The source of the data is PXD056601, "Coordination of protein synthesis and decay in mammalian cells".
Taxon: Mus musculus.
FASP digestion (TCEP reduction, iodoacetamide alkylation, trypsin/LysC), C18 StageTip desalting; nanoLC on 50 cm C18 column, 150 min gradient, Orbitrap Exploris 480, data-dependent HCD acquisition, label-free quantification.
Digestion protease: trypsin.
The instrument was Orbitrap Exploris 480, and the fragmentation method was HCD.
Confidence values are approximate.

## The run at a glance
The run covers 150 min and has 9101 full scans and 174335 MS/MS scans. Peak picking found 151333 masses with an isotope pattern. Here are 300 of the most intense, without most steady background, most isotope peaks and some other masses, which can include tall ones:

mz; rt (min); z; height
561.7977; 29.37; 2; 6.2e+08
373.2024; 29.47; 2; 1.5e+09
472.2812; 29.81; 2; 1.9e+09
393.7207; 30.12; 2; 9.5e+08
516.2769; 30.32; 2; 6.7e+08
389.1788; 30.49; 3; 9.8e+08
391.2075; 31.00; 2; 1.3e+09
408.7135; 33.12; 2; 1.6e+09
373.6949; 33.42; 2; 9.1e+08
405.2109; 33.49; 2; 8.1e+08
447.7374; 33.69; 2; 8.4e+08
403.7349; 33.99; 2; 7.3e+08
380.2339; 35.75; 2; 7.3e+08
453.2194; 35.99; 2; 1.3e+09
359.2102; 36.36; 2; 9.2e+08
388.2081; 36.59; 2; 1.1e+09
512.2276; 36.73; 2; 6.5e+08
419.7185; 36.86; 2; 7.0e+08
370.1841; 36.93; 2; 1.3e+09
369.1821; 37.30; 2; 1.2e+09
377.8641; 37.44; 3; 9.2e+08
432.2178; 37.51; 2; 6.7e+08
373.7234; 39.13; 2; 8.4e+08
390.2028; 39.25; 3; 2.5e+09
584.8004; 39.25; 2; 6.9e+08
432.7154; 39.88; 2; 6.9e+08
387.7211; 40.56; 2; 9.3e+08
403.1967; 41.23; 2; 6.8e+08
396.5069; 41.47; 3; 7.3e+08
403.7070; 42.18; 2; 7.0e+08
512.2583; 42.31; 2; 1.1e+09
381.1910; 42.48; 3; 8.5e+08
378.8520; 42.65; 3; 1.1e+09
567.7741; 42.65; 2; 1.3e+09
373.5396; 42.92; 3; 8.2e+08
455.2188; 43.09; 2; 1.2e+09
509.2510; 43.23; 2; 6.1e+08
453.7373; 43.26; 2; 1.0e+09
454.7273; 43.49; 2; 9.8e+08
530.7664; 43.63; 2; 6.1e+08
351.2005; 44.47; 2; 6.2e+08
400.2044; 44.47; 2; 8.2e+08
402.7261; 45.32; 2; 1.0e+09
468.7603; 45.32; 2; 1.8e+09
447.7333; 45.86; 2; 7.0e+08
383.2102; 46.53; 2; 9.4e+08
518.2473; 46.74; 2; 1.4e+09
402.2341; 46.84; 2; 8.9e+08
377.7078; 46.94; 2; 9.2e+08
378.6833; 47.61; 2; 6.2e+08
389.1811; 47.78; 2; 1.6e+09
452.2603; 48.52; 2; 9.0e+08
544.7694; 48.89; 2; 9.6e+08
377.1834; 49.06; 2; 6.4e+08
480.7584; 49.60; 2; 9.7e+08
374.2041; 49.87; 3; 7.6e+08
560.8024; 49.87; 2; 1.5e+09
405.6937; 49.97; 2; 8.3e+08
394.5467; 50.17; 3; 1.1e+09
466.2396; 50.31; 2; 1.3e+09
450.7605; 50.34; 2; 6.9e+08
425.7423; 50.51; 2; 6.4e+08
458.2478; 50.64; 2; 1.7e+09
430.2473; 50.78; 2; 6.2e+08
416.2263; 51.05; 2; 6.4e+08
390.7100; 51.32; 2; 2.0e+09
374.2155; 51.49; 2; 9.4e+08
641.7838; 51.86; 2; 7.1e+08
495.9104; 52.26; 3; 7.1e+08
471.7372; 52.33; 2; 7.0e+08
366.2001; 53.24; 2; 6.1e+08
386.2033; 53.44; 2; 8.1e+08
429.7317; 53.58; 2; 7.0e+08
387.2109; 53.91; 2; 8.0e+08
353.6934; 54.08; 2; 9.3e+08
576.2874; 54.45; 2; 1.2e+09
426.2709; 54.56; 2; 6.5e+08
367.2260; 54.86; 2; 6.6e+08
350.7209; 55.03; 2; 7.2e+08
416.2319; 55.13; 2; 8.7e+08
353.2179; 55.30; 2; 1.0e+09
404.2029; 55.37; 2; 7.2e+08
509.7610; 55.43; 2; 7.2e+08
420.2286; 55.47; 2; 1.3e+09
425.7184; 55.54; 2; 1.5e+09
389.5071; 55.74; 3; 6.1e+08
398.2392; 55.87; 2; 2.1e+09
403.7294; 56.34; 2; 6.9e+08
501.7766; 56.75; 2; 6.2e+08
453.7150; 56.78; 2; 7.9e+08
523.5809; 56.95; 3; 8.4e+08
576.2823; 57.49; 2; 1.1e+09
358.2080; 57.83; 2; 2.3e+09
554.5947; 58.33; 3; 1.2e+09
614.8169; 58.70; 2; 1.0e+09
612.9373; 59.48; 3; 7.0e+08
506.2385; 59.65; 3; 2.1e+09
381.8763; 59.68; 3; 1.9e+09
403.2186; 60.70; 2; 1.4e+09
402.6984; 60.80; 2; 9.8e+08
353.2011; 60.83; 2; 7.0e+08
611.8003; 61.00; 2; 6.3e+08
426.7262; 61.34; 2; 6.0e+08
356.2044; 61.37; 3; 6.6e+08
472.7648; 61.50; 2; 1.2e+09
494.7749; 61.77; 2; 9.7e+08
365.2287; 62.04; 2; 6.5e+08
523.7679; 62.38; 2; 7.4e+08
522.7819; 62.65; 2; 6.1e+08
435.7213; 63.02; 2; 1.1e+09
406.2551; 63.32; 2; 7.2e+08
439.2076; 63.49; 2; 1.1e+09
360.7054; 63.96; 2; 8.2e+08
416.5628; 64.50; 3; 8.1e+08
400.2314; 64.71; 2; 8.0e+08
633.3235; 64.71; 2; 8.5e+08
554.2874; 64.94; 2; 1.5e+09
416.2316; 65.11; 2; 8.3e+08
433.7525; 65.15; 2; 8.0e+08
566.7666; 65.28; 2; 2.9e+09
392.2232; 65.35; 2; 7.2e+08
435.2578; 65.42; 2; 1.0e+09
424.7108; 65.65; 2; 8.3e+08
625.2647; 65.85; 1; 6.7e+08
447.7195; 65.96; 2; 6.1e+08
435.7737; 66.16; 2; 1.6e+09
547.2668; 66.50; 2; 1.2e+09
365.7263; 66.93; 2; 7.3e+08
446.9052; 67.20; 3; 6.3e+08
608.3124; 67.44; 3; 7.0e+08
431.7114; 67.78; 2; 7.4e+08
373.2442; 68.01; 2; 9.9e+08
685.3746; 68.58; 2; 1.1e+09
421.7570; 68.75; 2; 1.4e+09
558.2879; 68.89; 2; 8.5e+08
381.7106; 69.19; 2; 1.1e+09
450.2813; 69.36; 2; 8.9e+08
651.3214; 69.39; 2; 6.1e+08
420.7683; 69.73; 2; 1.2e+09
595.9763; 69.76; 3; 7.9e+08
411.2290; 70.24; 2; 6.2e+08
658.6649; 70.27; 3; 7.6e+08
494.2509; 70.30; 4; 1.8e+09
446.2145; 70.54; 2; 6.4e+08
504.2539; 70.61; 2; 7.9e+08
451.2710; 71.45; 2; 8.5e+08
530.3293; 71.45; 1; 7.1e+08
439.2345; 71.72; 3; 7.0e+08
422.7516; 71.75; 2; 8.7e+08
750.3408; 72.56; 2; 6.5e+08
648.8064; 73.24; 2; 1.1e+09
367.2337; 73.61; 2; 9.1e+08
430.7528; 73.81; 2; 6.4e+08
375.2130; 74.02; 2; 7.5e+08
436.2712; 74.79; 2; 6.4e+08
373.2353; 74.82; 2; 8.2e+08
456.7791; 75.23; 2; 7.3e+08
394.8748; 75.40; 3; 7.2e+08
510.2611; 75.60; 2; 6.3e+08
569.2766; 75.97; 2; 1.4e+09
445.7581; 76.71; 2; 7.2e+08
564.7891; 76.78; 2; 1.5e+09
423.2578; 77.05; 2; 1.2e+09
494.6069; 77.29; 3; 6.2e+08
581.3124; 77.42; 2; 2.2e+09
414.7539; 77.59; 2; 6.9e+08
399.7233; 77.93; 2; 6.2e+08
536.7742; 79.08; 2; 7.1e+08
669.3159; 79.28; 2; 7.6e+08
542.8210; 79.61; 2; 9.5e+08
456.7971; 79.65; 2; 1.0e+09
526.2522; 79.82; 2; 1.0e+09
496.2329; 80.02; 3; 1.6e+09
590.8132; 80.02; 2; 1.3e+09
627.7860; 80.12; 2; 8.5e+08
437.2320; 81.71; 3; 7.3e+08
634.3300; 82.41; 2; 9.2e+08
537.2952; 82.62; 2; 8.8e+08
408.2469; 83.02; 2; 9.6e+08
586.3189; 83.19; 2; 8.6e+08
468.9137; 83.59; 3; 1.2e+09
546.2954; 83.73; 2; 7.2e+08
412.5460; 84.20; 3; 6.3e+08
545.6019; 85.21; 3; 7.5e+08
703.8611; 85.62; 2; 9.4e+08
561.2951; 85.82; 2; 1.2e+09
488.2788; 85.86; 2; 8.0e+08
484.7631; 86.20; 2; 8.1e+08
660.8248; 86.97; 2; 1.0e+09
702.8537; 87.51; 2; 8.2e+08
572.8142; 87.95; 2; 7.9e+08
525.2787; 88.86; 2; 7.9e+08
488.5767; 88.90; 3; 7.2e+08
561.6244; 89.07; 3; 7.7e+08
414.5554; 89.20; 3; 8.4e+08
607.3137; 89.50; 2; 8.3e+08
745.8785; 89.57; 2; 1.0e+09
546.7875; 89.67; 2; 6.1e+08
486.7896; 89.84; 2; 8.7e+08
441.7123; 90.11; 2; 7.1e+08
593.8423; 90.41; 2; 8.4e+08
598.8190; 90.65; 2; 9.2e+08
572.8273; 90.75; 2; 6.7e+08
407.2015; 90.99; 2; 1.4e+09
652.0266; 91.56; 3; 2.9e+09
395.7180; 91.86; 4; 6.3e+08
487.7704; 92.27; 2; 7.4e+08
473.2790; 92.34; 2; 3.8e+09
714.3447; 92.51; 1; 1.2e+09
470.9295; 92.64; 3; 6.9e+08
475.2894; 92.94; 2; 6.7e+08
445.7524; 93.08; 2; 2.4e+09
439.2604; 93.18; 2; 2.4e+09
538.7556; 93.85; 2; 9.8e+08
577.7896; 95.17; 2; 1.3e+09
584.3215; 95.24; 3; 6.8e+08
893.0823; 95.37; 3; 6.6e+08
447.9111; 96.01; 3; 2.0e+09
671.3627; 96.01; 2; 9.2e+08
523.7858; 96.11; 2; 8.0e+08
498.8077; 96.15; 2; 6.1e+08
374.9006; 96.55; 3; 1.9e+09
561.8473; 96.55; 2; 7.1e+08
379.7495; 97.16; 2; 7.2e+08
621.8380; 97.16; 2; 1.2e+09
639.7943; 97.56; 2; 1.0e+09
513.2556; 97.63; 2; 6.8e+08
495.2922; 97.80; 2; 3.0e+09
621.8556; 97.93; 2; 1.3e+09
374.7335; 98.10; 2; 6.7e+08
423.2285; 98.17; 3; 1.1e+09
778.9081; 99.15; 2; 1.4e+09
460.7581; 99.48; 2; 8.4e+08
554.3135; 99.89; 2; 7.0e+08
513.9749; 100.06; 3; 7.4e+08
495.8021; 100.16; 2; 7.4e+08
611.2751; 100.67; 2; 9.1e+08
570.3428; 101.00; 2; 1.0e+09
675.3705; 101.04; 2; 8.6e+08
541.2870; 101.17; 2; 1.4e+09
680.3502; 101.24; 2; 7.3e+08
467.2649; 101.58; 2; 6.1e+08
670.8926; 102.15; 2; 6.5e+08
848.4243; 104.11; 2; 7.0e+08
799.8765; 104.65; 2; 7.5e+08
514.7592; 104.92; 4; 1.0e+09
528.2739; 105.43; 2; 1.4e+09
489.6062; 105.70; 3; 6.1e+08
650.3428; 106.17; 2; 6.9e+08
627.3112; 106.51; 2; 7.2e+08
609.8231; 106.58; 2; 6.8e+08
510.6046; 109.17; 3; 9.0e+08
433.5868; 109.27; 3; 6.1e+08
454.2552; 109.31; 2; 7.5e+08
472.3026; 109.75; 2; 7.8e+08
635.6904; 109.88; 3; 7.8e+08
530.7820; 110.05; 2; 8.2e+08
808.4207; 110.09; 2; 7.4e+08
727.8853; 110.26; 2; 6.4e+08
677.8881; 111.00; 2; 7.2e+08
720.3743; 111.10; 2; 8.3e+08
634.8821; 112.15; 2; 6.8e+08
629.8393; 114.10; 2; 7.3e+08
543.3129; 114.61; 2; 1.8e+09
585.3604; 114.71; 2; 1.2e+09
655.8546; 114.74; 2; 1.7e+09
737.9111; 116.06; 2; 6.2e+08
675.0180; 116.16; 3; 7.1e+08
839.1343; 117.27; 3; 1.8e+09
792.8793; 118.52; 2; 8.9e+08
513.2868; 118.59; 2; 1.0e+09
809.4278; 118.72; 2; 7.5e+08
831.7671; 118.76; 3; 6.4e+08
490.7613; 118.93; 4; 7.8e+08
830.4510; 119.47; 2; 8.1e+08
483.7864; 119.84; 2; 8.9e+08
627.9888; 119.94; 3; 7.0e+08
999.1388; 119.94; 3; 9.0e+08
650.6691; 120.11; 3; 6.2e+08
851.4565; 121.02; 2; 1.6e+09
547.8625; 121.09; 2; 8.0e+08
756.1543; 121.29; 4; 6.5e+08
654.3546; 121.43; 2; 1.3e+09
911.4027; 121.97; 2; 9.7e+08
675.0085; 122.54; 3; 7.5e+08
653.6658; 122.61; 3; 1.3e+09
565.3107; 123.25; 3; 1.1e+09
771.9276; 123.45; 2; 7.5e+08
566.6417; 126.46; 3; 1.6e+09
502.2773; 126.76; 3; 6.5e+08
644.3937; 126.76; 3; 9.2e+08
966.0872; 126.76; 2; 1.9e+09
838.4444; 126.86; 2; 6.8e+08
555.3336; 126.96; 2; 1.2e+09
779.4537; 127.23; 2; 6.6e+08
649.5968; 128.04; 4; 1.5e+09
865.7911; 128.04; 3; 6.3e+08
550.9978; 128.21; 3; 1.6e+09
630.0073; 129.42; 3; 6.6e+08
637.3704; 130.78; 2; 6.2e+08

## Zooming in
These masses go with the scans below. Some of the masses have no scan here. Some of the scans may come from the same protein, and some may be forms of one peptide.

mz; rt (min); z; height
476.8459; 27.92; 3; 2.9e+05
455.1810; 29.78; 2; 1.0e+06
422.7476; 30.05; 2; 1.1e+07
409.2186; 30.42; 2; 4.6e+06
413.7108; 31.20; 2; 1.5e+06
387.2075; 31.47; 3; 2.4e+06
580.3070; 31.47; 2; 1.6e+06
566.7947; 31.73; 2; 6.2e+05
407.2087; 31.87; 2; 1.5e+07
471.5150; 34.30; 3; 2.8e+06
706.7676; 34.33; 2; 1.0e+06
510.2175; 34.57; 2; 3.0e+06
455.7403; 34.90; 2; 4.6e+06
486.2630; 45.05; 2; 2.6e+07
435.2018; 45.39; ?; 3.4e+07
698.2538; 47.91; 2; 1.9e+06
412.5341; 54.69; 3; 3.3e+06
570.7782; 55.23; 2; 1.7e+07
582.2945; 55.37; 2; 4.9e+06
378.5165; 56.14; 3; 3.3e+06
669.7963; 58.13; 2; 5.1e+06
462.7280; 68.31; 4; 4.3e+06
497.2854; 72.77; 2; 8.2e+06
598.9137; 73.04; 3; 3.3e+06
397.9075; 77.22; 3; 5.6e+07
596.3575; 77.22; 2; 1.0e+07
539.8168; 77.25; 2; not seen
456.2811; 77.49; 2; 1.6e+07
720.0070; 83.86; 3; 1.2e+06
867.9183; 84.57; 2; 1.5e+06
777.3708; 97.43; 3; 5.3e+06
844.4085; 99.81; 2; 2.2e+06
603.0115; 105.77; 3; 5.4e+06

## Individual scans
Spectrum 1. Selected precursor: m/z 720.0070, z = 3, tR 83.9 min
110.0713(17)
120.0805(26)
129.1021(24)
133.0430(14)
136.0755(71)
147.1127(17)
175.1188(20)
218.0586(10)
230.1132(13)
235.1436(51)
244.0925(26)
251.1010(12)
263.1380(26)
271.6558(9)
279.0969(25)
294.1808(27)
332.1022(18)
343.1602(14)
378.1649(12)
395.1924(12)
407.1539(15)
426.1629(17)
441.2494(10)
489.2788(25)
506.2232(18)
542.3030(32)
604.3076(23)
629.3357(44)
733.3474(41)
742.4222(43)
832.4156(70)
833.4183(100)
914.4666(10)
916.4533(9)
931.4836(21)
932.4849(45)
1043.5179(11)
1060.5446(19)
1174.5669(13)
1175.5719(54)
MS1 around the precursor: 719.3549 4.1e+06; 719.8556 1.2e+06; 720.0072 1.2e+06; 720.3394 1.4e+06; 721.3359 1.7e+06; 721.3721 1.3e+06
Top hit: C[+57.0215]GNLNFTHDGNSVISPVGNR
Confidence: probable
Source protein: Periodic tryptophan protein 2 homolog (Pwp2, Q8BU03)
Ion assignments: 110.07 imm. H, 120.08 imm. F, 133.04 a1, 175.12 y1, 218.06 b2, 271.66 y5 2+, 332.10 b3, 542.30 y5, 629.34 y6, 742.42 y7
Likely co-fragmented peptide: VYDQVVEDLNSR [z=2] - 263.14 b2, 378.16 b3, 489.28 y4, 506.22 b4, 604.31 y5, 733.35 y6, 832.42 y7, 931.48 y8, 1174.57 y10

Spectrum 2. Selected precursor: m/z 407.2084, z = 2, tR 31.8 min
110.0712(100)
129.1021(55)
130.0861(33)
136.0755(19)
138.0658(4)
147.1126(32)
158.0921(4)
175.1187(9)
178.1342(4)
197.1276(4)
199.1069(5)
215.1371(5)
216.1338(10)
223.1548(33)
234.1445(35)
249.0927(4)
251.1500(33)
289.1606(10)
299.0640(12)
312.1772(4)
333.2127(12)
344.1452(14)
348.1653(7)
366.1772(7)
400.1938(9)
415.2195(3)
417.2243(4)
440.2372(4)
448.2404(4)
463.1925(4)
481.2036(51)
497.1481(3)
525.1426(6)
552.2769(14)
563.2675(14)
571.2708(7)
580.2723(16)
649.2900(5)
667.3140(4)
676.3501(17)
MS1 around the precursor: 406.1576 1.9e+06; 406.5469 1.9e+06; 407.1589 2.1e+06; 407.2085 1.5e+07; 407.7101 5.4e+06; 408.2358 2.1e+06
Top hit: HLDDVSK
Confidence: confident
Source protein: Periodic tryptophan protein 2 homolog (Pwp2, Q8BU03)
Ion assignments: 110.07 imm. H, 129.10 y1-H2O, 130.09 y1-NH3, 147.11 y1, 216.13 y2-H2O, 223.15 a2, 234.14 y2, 251.15 b2, 333.21 y3, 344.15 internal LDD, 348.17 b3-H2O, 366.18 b3, 448.24 y4, 463.19 b4-H2O, 481.20 b4, 552.28 a5, 563.27 y5, 580.27 b5, 649.29 b6-H2O, 676.35 y6

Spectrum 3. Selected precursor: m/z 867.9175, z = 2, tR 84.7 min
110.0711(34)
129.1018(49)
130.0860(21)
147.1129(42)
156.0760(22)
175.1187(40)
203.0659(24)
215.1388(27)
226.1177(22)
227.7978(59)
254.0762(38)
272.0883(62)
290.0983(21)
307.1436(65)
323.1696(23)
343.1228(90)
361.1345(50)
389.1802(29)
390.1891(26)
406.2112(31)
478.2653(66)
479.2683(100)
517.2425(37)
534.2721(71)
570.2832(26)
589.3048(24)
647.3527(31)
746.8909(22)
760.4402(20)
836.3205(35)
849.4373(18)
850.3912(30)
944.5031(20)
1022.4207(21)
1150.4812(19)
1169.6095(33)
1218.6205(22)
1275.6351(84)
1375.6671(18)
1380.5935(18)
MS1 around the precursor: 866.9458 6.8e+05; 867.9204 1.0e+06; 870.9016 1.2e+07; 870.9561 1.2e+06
Top hit: DSSAVGNDTQLIQVC[+57.0215]K
Confidence: confident
Source protein: Telomerase-binding protein EST1A (Smg6, P61406)
Ion assignments: 129.10 y1-H2O, 130.09 y1-NH3, 147.11 y1, 203.07 b2, 272.09 b3-H2O, 290.10 b3, 307.14 y2, 343.12 b4-H2O, 361.13 b4, 389.18 y3-NH3, 406.21 y3, 517.24 y4-NH3, 534.27 y4, 647.35 y5, 760.44 y6, 1218.62 y10, 1275.64 y11

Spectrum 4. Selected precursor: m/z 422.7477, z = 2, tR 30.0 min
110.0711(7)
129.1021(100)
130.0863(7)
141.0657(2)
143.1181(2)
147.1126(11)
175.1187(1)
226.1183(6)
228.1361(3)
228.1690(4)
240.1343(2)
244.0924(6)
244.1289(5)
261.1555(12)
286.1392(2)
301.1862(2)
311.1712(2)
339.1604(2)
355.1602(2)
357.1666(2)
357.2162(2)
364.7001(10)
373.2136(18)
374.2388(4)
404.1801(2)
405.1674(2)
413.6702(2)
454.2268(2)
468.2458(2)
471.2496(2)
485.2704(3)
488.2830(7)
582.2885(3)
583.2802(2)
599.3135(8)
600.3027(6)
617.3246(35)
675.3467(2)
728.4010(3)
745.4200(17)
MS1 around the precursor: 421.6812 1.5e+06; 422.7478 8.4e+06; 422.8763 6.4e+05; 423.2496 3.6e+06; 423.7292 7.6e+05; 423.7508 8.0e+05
Top hit: VKENLNK
Confidence: confident
Source protein: FMR1-interacting protein NUFIP2 (Nufip2, Q5F2E7)
Ion assignments: 129.10 y1-H2O, 130.09 y1-NH3, 147.11 y1, 228.14 internal NL, 228.17 b2, 244.09 internal EN, 244.13 y2-NH3, 261.16 y2, 357.22 b3, 364.70 y6-NH3 2+, 373.21 y6 2+, 374.24 y3, 454.23 b4-NH3, 485.27 internal KENL, 488.28 y4, 599.31 y5-H2O, 600.30 y5-NH3, 617.32 y5, 745.42 y6

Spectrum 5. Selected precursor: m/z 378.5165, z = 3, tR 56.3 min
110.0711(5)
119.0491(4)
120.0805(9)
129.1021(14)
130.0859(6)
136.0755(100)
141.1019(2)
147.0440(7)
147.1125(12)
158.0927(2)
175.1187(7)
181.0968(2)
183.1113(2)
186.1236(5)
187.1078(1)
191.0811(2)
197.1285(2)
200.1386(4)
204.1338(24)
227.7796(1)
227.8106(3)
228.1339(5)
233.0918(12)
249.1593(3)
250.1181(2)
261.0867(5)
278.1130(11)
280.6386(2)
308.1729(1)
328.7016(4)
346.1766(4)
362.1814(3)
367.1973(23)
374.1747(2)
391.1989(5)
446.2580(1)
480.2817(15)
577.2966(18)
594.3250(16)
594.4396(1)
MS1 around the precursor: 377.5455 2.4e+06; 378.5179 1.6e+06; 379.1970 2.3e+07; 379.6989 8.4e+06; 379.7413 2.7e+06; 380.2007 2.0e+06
Top hit: no reliable match

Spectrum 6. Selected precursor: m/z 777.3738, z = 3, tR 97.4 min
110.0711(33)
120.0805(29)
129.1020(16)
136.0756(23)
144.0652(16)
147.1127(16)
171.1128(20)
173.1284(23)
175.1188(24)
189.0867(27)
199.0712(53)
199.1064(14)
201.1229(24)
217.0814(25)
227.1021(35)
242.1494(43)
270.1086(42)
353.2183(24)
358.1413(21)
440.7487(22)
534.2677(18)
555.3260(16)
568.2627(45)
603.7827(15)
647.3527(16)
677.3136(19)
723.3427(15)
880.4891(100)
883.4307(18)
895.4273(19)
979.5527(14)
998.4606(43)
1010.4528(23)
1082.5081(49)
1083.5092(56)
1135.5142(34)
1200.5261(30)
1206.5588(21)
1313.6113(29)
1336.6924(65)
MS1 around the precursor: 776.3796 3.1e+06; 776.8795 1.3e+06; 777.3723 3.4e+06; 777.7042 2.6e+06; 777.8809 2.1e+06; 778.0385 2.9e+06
Top hit: DTASSASC[+57.0215]LTPEMVPEVHAISK
Confidence: probable
Source protein: D-glutamate cyclase, mitochondrial (Dglucy, Q8BH86)
Ion assignments: 110.07 imm. H, 129.10 y1-H2O, 147.11 y1, 171.11 internal TP-CO, 189.09 a2, 199.07 b2-H2O, 199.11 internal TP, 201.12 y4-NH3 2+, 217.08 b2, 227.10 internal PE, 270.11 b3-H2O, 358.14 internal PEM, 440.75 y8 2+, 534.27 internal PEVHA, 555.33 y5, 647.35 internal PEVHAI, 880.49 y8, 979.55 y9, 1336.69 y12

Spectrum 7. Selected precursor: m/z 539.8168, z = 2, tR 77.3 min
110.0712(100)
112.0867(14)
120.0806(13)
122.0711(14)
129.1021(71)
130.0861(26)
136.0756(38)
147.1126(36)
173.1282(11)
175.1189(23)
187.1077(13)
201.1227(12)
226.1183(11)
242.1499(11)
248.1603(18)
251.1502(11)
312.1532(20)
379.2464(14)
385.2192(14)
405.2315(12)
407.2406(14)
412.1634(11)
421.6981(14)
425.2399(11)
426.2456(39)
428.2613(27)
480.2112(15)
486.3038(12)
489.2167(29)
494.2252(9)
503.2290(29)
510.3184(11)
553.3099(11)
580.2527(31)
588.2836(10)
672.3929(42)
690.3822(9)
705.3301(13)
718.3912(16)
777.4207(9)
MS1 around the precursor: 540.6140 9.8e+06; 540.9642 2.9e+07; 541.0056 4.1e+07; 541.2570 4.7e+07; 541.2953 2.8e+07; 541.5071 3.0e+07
Top hit: GVLHPDVITK
Confidence: confident
Source protein: Phenylalanine--tRNA ligase beta subunit (Farsb, Q9WUA2)
Ion assignments: 110.07 imm. H, 129.10 a2, 130.09 y1-NH3, 147.11 y1, 248.16 y2, 312.15 internal PDV, 379.25 a4, 405.23 y7 2+, 407.24 b4, 425.24 internal PDVI, 672.39 y6, 718.39 b7

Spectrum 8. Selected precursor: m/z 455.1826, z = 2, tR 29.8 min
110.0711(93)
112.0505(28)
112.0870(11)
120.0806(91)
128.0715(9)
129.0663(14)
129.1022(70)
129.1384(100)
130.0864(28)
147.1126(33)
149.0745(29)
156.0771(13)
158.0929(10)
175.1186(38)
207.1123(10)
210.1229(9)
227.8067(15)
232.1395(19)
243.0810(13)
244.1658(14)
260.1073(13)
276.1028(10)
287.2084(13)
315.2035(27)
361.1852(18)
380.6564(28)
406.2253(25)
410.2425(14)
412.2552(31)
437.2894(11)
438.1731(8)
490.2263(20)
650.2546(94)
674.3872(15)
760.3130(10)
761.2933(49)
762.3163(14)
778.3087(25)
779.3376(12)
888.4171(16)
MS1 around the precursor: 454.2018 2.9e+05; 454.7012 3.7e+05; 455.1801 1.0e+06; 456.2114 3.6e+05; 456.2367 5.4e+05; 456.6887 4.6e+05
Top hit: MQC[+57.0215]EEGR
Confidence: confident
Source protein: Protein LLP homolog (Llph, Q9D945)
Ion assignments: 112.09 imm. R-NH3, 158.09 y1-NH3, 175.12 y1, 232.14 y2, 243.08 b2-NH3, 260.11 b2, 361.19 y3, 380.66 y6-H2O 2+, 490.23 y4, 650.25 y5, 760.31 y6-H2O, 761.29 y6-NH3, 778.31 y6

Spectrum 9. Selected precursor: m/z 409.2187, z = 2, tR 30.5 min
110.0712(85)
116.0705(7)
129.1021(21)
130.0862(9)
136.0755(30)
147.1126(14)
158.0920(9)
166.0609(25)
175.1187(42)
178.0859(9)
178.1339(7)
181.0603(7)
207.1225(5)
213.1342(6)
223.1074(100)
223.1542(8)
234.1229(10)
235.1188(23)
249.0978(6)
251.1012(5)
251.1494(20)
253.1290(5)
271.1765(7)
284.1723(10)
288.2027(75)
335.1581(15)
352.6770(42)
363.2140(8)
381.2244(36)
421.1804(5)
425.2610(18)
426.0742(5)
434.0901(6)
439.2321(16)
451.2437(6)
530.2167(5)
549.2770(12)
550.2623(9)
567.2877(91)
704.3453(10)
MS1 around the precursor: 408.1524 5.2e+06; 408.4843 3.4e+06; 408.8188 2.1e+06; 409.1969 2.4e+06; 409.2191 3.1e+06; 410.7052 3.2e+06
Top hit: HLGEPHK
Confidence: possible
Next best: LHGEPHK, possible
Source protein: Insulin-induced gene 2 protein (Insig2, Q91WG1) (or a close relative), if the peptide is right
Ion assignments (top candidate): 110.07 imm. H, 129.10 y1-H2O, 130.09 y1-NH3, 147.11 y1, 223.15 a2, 251.15 b2, 284.17 y2, 363.21 y3-H2O, 381.22 y3, 421.18 internal GEPH, 549.28 y5-H2O, 550.26 y5-NH3, 567.29 y5

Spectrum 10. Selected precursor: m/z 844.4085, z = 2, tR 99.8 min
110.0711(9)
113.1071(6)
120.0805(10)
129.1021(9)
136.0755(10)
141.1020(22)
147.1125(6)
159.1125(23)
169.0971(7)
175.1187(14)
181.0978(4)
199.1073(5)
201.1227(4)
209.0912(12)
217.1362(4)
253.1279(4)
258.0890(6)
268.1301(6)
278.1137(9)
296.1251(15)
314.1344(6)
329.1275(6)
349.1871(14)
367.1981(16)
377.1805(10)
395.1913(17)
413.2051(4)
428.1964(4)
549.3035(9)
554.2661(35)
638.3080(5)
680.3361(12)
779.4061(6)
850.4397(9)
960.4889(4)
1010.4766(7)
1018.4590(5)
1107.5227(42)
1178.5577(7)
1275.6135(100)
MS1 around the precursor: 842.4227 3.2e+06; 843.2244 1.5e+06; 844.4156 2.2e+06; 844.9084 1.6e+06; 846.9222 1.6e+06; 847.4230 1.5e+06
Top hit: EPSVPAPC[+57.0215]AVSAAFER
Confidence: confident
Source protein: La-related protein 4B (Larp4b, Q6A0A2)
Ion assignments: 120.08 imm. F, 141.10 internal PA-CO, 169.10 internal PA, 175.12 y1, 199.11 a2, 209.09 b2-H2O, 258.09 internal PC[+57.0215], 296.13 b3-H2O, 314.13 b3, 329.13 internal APC[+57.0215], 377.18 internal SAAF, 395.19 b4-H2O, 413.21 b4, 428.20 internal PC[+57.0215]AV, 549.30 internal PSVPAP, 554.27 y10 2+, 638.31 y12 2+, 680.34 y6, 779.41 y7, 850.44 y8, 1010.48 y9, 1107.52 y10, 1178.56 y11, 1275.61 y12

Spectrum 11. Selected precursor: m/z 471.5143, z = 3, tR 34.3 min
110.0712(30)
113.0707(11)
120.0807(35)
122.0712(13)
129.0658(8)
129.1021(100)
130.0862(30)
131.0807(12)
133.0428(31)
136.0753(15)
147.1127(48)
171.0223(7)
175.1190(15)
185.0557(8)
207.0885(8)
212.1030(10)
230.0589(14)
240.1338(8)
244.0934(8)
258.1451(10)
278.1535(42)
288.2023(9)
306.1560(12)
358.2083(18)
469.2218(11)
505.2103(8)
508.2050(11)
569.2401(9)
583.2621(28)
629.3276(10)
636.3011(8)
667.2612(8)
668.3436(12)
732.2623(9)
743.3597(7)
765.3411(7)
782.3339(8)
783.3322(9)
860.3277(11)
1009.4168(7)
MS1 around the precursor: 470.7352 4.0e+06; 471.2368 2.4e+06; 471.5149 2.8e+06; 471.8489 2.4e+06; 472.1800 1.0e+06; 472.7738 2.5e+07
Top hit: C[+57.0215]DGADEEKDDMK
Confidence: confident
Source protein: Protein LLP homolog (Llph, Q9D945)
Ion assignments: 129.10 y1-H2O, 130.09 y1-NH3, 133.04 a1, 147.11 y1, 244.09 internal DGA, 278.15 y2, 505.21 y8 2+, 508.21 y4, 569.24 y10 2+, 636.30 y5, 765.34 y6, 1009.42 y8

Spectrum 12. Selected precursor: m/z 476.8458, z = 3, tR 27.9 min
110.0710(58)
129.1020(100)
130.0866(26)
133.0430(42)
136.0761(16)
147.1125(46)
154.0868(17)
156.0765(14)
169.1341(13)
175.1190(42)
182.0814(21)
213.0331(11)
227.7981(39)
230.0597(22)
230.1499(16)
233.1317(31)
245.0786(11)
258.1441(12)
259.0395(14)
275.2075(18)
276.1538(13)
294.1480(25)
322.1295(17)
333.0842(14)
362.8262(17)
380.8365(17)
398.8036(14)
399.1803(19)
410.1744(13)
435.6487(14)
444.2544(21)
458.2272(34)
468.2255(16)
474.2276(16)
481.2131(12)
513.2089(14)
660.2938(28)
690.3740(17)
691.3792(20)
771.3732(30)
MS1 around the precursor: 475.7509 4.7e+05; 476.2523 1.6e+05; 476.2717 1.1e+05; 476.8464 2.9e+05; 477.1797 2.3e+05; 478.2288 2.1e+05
Against scan 11, this peptide measures about 15.99 Da heavier. Recurring here: that scan's y1. Shifted by that mass, divided by the ion's charge: scan 11's y2 to 294.15, y8 2+ to 513.21.
Top hit: C[+57.0215]DGADEEKDDM[+15.9949]K
Confidence: probable
Source protein: Protein LLP homolog (Llph, Q9D945)
Ion assignments: 129.10 y1-H2O, 130.09 y1-NH3, 133.04 a1, 147.11 y1, 230.15 y2-CH4SO, 294.15 y2, 333.08 b3, 513.21 y8 2+

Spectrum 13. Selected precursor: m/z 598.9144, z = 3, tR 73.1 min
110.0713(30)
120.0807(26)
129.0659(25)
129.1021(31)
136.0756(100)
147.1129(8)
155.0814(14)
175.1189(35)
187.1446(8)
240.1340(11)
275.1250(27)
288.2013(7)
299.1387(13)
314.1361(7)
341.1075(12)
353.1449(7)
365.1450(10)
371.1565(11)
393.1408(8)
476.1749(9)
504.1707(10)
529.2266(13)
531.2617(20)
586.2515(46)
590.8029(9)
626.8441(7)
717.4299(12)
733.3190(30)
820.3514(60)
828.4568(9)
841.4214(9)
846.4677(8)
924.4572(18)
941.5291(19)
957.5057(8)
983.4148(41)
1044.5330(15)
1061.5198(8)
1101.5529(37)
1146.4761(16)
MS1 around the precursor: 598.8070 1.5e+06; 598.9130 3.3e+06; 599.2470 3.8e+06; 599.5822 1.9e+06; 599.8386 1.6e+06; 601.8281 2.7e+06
Top hit: GAQGGDYYYSFGGC[+57.0215]HR
Confidence: confident
Source protein: Sulfiredoxin-1 (Srxn1, Q9D975)
Ion assignments: 110.07 imm. H, 120.08 imm. F, 129.07 b2, 136.08 imm. Y, 175.12 y1, 393.14 internal GGDY, 529.23 y4, 586.25 y5, 733.32 y6, 820.35 y7, 983.41 y8, 1146.48 y9

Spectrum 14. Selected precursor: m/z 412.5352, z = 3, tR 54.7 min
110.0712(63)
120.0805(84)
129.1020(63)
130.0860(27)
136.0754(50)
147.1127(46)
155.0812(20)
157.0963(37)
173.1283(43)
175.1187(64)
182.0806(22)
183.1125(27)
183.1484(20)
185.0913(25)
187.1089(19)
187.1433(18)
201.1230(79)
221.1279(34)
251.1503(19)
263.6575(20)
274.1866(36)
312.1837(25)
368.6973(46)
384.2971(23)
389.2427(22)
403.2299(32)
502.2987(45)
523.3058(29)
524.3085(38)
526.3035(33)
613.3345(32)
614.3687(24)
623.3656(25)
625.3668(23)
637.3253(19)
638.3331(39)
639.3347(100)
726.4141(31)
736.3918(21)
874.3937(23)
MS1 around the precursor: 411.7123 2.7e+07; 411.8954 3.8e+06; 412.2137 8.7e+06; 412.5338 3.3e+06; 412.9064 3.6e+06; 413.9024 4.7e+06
Top hit: LTFSATEDHSK
Confidence: possible
Next best: GVLMYGPPGC[+57.0215]GK, unlikely
Source protein: Deoxyribonuclease-2-alpha (Dnase2, P56542), if the peptide is right
Ion assignments (top candidate): 110.07 imm. H, 120.08 imm. F, 129.10 y1-H2O, 130.09 y1-NH3, 147.11 y1, 187.14 a2, 874.39 y8

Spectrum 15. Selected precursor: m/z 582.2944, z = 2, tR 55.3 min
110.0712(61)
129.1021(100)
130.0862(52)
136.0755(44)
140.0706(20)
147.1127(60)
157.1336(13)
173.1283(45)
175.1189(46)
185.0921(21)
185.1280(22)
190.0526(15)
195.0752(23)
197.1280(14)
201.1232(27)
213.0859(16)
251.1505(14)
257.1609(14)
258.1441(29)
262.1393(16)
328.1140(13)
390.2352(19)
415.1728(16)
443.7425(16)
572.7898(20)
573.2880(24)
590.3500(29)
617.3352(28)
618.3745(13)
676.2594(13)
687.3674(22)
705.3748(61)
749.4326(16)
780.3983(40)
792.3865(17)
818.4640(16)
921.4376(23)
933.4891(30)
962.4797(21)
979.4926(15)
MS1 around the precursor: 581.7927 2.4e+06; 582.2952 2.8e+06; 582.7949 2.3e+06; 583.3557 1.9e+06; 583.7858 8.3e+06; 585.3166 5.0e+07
Top hit: ETDLDSLKDK
Confidence: confident
Source protein: Tax1-binding protein 1 homolog (Tax1bp1, Q3UKC1)
Ion assignments: 129.10 y1-H2O, 130.09 y1-NH3, 147.11 y1, 213.09 b2-H2O, 262.14 y2, 328.11 b3-H2O, 390.24 y3, 573.29 prec-H2O 2+, 590.35 y5, 687.37 y6-H2O, 705.37 y6, 818.46 y7, 933.49 y8

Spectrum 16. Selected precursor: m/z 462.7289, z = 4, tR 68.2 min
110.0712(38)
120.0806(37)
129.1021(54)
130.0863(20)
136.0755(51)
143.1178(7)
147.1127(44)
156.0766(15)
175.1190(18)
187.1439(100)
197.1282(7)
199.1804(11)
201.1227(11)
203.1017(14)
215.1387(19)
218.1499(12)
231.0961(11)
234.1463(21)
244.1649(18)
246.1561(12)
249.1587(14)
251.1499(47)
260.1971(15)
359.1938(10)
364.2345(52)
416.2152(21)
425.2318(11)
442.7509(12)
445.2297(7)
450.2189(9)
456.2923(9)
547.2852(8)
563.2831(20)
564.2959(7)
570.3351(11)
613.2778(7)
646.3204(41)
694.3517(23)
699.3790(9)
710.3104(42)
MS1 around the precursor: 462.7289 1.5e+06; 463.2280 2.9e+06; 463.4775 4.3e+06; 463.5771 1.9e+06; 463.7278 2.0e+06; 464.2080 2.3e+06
Top hit: not identified

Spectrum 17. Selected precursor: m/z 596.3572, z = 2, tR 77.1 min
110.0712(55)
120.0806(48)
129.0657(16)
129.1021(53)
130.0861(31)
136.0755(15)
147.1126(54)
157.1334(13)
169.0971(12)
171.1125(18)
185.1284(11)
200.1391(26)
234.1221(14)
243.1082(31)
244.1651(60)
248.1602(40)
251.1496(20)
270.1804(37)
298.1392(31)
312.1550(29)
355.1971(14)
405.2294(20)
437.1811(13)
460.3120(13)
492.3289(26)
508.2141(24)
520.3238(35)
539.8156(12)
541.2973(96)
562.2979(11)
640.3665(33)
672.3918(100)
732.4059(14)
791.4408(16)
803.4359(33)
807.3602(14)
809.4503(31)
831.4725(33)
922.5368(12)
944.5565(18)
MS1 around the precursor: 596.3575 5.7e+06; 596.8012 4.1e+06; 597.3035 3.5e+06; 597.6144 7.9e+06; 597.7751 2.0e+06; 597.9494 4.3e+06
Against scan 7, the neutral mass is about 113.08 Da heavier. The peaks in common include that scan's y1, y2, y6 and y7 2+. Shifted by that mass: scan 7's b4 to 520.32 (b5 here), b7 to 831.47 (b8 here).
Top hit: LGVLHPDVITK
Confidence: confident
Source protein: Phenylalanine--tRNA ligase beta subunit (Farsb, Q9WUA2)
Ion assignments: 110.07 imm. H, 129.10 y1-H2O, 130.09 y1-NH3, 147.11 y1, 171.11 b2, 248.16 y2, 251.15 internal LH, 270.18 b3, 312.16 internal PDV, 405.23 y7 2+, 460.31 y4, 492.33 a5, 520.32 b5, 539.82 y10 2+, 672.39 y6, 732.41 b7, 791.44 y7-H2O, 809.45 y7, 831.47 b8, 922.54 y8, 944.56 b9

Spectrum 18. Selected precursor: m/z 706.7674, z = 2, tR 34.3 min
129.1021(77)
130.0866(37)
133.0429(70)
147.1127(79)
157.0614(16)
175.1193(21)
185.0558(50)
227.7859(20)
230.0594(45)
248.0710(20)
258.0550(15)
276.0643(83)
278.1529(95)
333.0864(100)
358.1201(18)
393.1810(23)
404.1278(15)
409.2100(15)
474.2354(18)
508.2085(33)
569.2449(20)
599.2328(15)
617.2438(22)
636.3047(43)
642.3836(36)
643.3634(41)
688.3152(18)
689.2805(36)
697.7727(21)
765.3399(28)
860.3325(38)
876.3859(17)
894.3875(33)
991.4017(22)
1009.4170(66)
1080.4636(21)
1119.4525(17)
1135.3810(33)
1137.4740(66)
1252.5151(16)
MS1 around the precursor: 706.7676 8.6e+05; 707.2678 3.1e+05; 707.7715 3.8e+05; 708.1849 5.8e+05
The same neutral mass as scan 11, in a different charge state and at about the same time. Shared peaks include scan 11's y1, y2, y4, y5, y6, y8 and y10 2+.
Top hit: C[+57.0215]DGADEEKDDMK
Confidence: confident
Source protein: Protein LLP homolog (Llph, Q9D945)
Ion assignments: 129.10 y1-H2O, 130.09 y1-NH3, 133.04 a1, 147.11 y1, 248.07 a2, 258.06 b2-H2O, 276.06 b2, 278.15 y2, 333.09 b3, 393.18 y3, 404.13 b4, 508.21 y4, 569.24 y10 2+, 636.30 y5, 697.77 prec-H2O 2+, 765.34 y6, 876.39 y7-H2O, 894.39 y7, 991.40 y8-H2O, 1009.42 y8, 1080.46 y9, 1119.45 y10-H2O, 1135.38 b10, 1137.47 y10, 1252.52 y11

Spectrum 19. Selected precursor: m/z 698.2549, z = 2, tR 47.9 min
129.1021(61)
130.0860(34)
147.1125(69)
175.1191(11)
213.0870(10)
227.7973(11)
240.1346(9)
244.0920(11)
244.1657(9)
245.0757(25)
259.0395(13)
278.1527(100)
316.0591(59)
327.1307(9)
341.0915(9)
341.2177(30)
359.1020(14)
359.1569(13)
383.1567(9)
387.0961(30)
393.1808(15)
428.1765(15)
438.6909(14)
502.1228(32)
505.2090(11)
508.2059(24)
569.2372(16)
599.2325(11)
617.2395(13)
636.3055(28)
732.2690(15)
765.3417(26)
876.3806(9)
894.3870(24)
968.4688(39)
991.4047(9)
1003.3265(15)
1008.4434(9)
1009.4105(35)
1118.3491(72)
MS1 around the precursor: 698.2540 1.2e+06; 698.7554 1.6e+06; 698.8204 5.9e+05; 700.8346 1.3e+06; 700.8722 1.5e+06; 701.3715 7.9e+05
Against scan 18, the neutral mass is about 17.02 Da lighter. The peaks in common include scan 18's y2, y3, y4, y5, y6, y7, y8 and y10 2+. Moved by the same mass: that scan's b2 to 259.04, b3 to 316.06, b4 to 387.10, b10 to 1118.35.
Top hit: C[+39.9949]DGADEEKDDMK
Confidence: likely
Source protein: Protein LLP homolog (Llph, Q9D945), if the peptide is right
Ion assignments: 129.10 y1-H2O, 130.09 y1-NH3, 147.11 y1, 244.09 internal DGA, 245.08 internal DE, 259.04 b2, 278.15 y2, 316.06 b3, 359.10 a4, 359.16 internal KDD, 387.10 b4, 393.18 y3, 438.69 y7-H2O 2+, 502.12 b5, 505.21 y8 2+, 508.21 y4, 569.24 y10 2+, 636.31 y5, 765.34 y6, 876.38 y7-H2O, 894.39 y7, 991.40 y8-H2O, 1003.33 b9, 1009.41 y8, 1118.35 b10

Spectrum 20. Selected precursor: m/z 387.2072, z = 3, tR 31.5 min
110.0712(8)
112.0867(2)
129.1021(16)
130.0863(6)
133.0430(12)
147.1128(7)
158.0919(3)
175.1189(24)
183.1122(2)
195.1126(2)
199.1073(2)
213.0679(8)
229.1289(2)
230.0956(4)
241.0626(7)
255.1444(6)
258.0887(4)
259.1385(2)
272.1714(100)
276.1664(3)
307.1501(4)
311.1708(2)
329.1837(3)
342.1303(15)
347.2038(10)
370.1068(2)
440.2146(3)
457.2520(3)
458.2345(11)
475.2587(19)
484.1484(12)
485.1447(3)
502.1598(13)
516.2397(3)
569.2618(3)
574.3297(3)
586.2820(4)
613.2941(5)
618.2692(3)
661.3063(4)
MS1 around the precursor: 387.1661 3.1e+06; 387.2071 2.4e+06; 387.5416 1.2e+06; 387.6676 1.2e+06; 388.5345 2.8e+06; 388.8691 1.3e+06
Top hit: KAEEQVQATR
Confidence: confident
Source protein: Tax1-binding protein 1 homolog (Tax1bp1, Q3UKC1)
Ion assignments: 112.09 imm. R-NH3, 158.09 y1-NH3, 175.12 y1, 183.11 b2-NH3, 229.13 y4-H2O 2+, 259.14 y2-NH3, 276.17 y2, 311.17 b3-H2O, 329.18 b3, 347.20 y3, 440.21 b4-H2O, 457.25 y4-H2O, 458.23 y4-NH3, 475.26 y4, 569.26 b5-NH3, 574.33 y5, 586.28 b5

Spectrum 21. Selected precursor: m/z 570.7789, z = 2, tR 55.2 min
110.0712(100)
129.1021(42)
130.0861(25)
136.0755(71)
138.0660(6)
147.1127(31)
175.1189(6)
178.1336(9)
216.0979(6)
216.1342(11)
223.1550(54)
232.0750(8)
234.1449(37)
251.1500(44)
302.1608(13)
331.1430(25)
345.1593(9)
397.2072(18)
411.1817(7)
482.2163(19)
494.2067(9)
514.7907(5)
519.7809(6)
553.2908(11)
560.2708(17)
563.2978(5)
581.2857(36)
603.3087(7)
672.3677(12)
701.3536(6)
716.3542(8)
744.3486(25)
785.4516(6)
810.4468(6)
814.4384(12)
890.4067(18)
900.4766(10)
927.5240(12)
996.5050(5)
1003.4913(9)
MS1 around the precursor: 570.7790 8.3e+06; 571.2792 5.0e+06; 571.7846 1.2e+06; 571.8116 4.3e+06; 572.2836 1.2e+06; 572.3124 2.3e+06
Top hit: HLC[+57.0215]AVYYSK
Confidence: confident
Source protein: a variant or close relative of Phenylalanine--tRNA ligase beta subunit (Farsb, Q9WUA2)
Ion assignments: 110.07 imm. H, 129.10 y1-H2O, 130.09 y1-NH3, 136.08 imm. Y, 147.11 y1, 216.13 y2-H2O, 223.16 a2, 232.08 internal C[+57.0215]A, 234.14 y2, 251.15 b2, 331.14 internal C[+57.0215]AV, 345.16 internal LC[+57.0215]A, 397.21 y3, 411.18 b3, 482.22 b4, 494.21 internal C[+57.0215]AVY, 553.29 a5, 560.27 y4, 581.29 b5, 716.35 a6, 744.35 b6, 890.41 y7, 1003.49 y8

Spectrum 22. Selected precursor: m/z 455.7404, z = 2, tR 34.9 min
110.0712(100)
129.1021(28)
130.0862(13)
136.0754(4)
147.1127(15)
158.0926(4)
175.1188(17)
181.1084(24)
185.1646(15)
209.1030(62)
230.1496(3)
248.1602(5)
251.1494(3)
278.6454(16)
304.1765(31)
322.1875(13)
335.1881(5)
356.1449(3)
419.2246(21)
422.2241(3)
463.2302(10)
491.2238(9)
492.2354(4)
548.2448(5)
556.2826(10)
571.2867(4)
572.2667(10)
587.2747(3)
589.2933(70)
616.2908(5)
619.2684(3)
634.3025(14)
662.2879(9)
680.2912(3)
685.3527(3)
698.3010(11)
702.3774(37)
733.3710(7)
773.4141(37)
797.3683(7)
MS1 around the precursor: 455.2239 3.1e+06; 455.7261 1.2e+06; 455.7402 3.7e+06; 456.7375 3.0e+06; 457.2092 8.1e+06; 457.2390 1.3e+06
Top hit: HAIPSTER
Confidence: confident
Source protein: La-related protein 4B (Larp4b, Q6A0A2)
Ion assignments: 110.07 imm. H, 158.09 y1-NH3, 175.12 y1, 181.11 a2, 209.10 b2, 304.18 b3-H2O, 322.19 b3, 492.24 y4, 571.29 y5-H2O, 572.27 y5-NH3, 589.29 y5, 685.35 y6-NH3, 702.38 y6, 773.41 y7

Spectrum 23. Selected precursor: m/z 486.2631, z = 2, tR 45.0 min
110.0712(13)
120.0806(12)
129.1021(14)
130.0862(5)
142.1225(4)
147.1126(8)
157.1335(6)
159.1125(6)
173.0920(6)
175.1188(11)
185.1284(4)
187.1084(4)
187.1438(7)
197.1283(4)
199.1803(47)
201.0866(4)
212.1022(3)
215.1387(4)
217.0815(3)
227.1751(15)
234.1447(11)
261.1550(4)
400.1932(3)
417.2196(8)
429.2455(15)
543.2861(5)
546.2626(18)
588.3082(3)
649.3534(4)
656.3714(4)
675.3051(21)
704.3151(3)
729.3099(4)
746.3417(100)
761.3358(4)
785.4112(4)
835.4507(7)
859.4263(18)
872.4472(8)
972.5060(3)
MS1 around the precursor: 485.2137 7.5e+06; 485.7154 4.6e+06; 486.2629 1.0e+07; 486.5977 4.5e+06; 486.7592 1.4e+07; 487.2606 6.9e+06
Top hit: VSELNPNAK
Confidence: probable
Source protein: La-related protein 4B (Larp4b, Q6A0A2)
Ion assignments: 129.10 y1-H2O, 130.09 y1-NH3, 147.11 y1, 159.11 a2, 187.11 b2, 429.25 y4, 656.37 y6, 785.41 y7, 872.45 y8

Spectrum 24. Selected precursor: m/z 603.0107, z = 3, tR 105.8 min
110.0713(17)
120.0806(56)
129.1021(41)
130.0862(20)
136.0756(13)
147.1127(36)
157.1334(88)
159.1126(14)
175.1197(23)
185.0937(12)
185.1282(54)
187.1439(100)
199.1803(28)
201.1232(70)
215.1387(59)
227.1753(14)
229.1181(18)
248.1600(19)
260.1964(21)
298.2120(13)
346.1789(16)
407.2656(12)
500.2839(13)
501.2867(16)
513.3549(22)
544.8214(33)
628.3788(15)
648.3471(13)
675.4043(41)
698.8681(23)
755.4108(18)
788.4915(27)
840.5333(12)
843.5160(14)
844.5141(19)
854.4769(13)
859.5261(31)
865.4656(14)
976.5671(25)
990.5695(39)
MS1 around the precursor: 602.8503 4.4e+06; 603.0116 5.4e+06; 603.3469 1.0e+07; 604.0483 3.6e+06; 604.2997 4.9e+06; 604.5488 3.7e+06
Top hit: ALLLTTSNKEDTLFLK
Confidence: confident
Source protein: Tax1-binding protein 1 homolog (Tax1bp1, Q3UKC1)
Ion assignments: 120.08 imm. F, 129.10 y1-H2O, 130.09 y1-NH3, 147.11 y1, 157.13 a2, 185.13 b2, 260.20 y2, 298.21 b3, 407.27 y3, 648.35 y11 2+, 698.87 y12 2+, 755.41 y13 2+, 865.47 y7

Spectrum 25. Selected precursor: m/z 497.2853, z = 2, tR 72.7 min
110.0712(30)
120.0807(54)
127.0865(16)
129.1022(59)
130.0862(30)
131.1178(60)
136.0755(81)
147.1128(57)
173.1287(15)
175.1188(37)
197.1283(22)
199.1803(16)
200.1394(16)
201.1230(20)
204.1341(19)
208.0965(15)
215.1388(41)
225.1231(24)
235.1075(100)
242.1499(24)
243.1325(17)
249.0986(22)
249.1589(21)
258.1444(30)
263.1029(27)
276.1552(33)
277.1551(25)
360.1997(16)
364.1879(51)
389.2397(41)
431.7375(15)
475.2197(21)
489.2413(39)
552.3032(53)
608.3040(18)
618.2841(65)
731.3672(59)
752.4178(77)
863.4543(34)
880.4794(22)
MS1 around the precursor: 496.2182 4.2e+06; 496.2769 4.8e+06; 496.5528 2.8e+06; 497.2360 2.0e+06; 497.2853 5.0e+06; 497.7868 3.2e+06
Top hit: IQSIYLEK
Confidence: confident
Source protein: U3 small nucleolar RNA-associated protein 18 homolog (Utp18, Q5SSI6)
Ion assignments: 129.10 y1-H2O, 130.09 y1-NH3, 136.08 imm. Y, 147.11 y1, 225.12 b2-NH3, 242.15 b2, 258.14 y2-H2O, 276.16 y2, 364.19 internal SIY, 389.24 y3, 431.74 y7-H2O 2+, 552.30 y4, 752.42 y6, 863.45 y7-NH3, 880.48 y7

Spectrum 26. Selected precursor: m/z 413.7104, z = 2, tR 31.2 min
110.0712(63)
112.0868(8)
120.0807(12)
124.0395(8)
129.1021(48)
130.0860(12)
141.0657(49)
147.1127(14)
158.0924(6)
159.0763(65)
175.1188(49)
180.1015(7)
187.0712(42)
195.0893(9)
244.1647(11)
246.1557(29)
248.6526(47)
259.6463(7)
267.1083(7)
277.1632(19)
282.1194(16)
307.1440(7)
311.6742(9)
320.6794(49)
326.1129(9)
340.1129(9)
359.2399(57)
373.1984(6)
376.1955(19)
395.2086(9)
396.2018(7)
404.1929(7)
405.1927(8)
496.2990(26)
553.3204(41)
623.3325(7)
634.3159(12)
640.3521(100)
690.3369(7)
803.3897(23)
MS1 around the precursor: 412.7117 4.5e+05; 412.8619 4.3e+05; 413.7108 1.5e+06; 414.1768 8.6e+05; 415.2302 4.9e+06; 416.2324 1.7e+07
Top hit: GESGHLAR
Confidence: confident
Source protein: CCHC-type zinc finger nucleic acid binding protein (Cnbp, P53996)
Ion assignments: 110.07 imm. H, 112.09 imm. R-NH3, 158.09 y1-NH3, 159.08 a2, 175.12 y1, 187.07 b2, 195.09 internal GH, 246.16 y2, 248.65 y4 2+, 277.16 y5 2+, 282.12 internal SGH, 311.67 y6-H2O 2+, 320.68 y6 2+, 359.24 y3, 376.20 y7-H2O 2+, 496.30 y4, 553.32 y5, 640.35 y6

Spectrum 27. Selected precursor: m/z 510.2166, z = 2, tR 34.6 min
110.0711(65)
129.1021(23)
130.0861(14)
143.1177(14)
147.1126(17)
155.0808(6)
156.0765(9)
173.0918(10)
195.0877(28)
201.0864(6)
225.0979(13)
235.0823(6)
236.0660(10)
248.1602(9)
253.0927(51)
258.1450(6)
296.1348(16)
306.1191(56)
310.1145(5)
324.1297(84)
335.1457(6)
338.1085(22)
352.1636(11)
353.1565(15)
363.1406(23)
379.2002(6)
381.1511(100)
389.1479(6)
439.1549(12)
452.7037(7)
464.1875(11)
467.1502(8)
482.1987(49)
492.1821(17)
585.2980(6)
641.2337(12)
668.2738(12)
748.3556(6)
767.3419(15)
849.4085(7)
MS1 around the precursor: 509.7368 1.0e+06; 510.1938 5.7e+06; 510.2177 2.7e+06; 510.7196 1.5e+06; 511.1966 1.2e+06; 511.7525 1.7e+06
Top hit: DHVC[+57.0215]EMTK
Confidence: confident
Source protein: Tax1-binding protein 1 homolog (Tax1bp1, Q3UKC1)
Ion assignments: 110.07 imm. H, 129.10 y1-H2O, 130.09 y1-NH3, 147.11 y1, 225.10 a2, 235.08 b2-H2O, 248.16 y2, 253.09 b2, 352.16 b3, 379.20 y3, 389.15 internal VC[+57.0215]E, 452.70 y7 2+, 641.23 b5, 668.27 y5, 767.34 y6

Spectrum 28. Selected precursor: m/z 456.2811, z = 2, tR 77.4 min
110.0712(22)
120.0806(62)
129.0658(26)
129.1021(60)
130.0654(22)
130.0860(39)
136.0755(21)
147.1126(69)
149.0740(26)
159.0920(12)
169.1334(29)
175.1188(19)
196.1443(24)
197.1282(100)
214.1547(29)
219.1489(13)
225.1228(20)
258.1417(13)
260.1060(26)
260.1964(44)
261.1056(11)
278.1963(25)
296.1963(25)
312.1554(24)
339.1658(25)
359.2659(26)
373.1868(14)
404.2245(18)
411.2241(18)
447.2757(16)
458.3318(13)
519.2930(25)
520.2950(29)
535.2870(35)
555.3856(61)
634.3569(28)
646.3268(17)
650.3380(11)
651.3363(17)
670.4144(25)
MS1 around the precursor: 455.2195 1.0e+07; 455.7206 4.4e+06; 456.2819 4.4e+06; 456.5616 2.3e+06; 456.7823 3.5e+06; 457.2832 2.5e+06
Top hit: QIDPVVLK
Confidence: confident
Source protein: COMM domain-containing protein 3 (Commd3, Q63829)
Ion assignments: 129.10 y1-H2O, 130.09 y1-NH3, 147.11 y1, 169.13 internal PV-CO, 197.13 internal PV, 214.15 a2, 225.12 b2-NH3, 260.20 y2, 278.20 y5 2+, 296.20 internal PVV, 312.16 internal DPV, 339.17 b3-H2O, 359.27 y3, 411.22 internal DPVV, 447.28 prec-H2O 2+, 458.33 y4, 535.29 b5-H2O, 555.39 y5, 634.36 b6-H2O, 670.41 y6

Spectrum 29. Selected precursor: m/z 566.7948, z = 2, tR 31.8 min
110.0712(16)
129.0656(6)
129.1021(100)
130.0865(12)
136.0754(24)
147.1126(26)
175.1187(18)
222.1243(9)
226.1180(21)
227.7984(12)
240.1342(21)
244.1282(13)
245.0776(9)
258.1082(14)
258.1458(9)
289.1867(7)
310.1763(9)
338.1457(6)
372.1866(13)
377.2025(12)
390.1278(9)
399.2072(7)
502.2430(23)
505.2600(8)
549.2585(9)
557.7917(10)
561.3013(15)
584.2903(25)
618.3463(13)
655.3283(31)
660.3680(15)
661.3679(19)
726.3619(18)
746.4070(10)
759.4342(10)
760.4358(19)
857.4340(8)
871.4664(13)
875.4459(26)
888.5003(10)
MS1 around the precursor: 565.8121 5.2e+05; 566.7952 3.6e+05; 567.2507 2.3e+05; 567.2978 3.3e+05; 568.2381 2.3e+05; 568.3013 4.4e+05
Top hit: EKEQLQTEK
Confidence: confident
Source protein: Calcium-binding and coiled-coil domain-containing protein 1 (Calcoco1, Q8CGU1)
Ion assignments: 129.10 y1-H2O, 130.09 y1-NH3, 147.11 y1, 240.13 b2-H2O, 244.13 y4-H2O 2+, 258.15 b2, 377.20 y3, 505.26 y4, 557.79 prec-H2O 2+, 618.35 y5, 746.41 y6, 857.43 b7, 875.45 y7
Likely co-fragmented peptide: EDYAAGQSHR [z=2] - 175.12 y1, 245.08 b2, 399.21 y3, 584.29 y5, 655.33 y6, 726.36 y7

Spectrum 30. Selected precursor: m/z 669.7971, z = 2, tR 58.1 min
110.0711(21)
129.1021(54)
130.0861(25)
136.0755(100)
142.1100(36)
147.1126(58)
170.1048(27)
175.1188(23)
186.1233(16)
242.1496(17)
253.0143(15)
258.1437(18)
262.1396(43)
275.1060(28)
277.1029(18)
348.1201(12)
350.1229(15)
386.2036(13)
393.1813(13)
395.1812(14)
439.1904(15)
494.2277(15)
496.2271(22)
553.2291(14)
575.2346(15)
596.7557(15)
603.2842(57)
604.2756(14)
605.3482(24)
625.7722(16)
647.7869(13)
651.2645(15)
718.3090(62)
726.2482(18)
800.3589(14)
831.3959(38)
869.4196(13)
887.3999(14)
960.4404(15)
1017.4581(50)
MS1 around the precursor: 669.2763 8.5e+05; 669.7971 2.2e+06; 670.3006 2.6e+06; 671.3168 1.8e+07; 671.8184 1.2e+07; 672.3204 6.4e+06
Top hit: TGYGEIN[+0.9840]GNAGER
Confidence: confident
Source protein: FMR1-interacting protein NUFIP2 (Nufip2, Q5F2E7)
Ion assignments: 136.08 imm. Y, 175.12 y1, 603.28 y6, 718.31 y7, 831.40 y8, 960.44 y9, 1017.46 y10

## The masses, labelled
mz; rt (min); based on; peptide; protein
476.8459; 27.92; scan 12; C[+57.0215]DGADEEKDDM[+15.9949]K; Llph
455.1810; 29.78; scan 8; MQC[+57.0215]EEGR; Llph
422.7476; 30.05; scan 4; VKENLNK; Nufip2
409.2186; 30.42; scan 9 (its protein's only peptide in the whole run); HLGEPHK (uncertain); Insig2 (or a close relative), if the peptide is right (rests on one peptide)
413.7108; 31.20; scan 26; GESGHLAR; Cnbp
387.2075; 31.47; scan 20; KAEEQVQATR; Tax1bp1
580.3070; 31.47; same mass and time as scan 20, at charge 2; KAEEQVQATR; Tax1bp1
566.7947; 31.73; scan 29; EKEQLQTEK; Calcoco1
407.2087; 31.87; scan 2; HLDDVSK; Pwp2
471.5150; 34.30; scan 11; C[+57.0215]DGADEEKDDMK; Llph
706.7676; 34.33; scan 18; C[+57.0215]DGADEEKDDMK; Llph
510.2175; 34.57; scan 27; DHVC[+57.0215]EMTK; Tax1bp1
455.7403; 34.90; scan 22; HAIPSTER; Larp4b
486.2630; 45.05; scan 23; VSELNPNAK; Larp4b
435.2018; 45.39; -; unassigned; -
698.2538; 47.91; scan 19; C[+39.9949]DGADEEKDDMK (uncertain); Llph, if the peptide is right
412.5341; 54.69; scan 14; LTFSATEDHSK (uncertain); Dnase2, if the peptide is right
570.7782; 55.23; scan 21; HLC[+57.0215]AVYYSK; a variant or close relative of Farsb
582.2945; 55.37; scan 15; ETDLDSLKDK; Tax1bp1
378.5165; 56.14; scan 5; unassigned; -
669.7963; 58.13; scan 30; TGYGEIN[+0.9840]GNAGER; Nufip2
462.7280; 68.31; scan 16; unassigned; -
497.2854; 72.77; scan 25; IQSIYLEK; Utp18
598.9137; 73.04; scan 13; GAQGGDYYYSFGGC[+57.0215]HR; Srxn1
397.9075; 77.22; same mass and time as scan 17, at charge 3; LGVLHPDVITK; Farsb
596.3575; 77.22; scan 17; LGVLHPDVITK; Farsb
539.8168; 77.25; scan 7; GVLHPDVITK; Farsb
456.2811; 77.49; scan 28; QIDPVVLK; Commd3
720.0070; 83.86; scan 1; C[+57.0215]GNLNFTHDGNSVISPVGNR; Pwp2
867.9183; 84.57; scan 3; DSSAVGNDTQLIQVC[+57.0215]K; Smg6
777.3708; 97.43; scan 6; DTASSASC[+57.0215]LTPEMVPEVHAISK; Dglucy
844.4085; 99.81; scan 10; EPSVPAPC[+57.0215]AVSAAFER; Larp4b
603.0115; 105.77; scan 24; ALLLTTSNKEDTLFLK; Tax1bp1

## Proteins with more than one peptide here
- Scans 1 and 2: 2 peptides of Periodic tryptophan protein 2 homolog (Pwp2, Q8BU03). These scans cover residues 17-36 and 855-861 of its 919 residues.
- Scans 4 and 30: 2 peptides of FMR1-interacting protein NUFIP2 (Nufip2, Q5F2E7). These scans cover residues 93-105 and 362-368 of its 692 residues.
- Scans 7, 17 and 21: 3 peptides of Phenylalanine--tRNA ligase beta subunit (Farsb, Q9WUA2) or of its close relatives.
- Scans 8, 11, 12 and 18: 2 peptides of Protein LLP homolog (Llph, Q9D945). These scans cover residues 60-78 of its 130 residues. Scan 19 may belong here too.
- Scans 10, 22 and 23: 3 peptides of La-related protein 4B (Larp4b, Q6A0A2). These scans cover residues 53-61, 422-429 and 585-600 of its 741 residues.
- Scans 15, 20, 24 and 27: 4 peptides of Tax1-binding protein 1 homolog (Tax1bp1, Q3UKC1). These scans cover residues 249-258, 338-353, 358-367 and 524-531 of its 814 residues.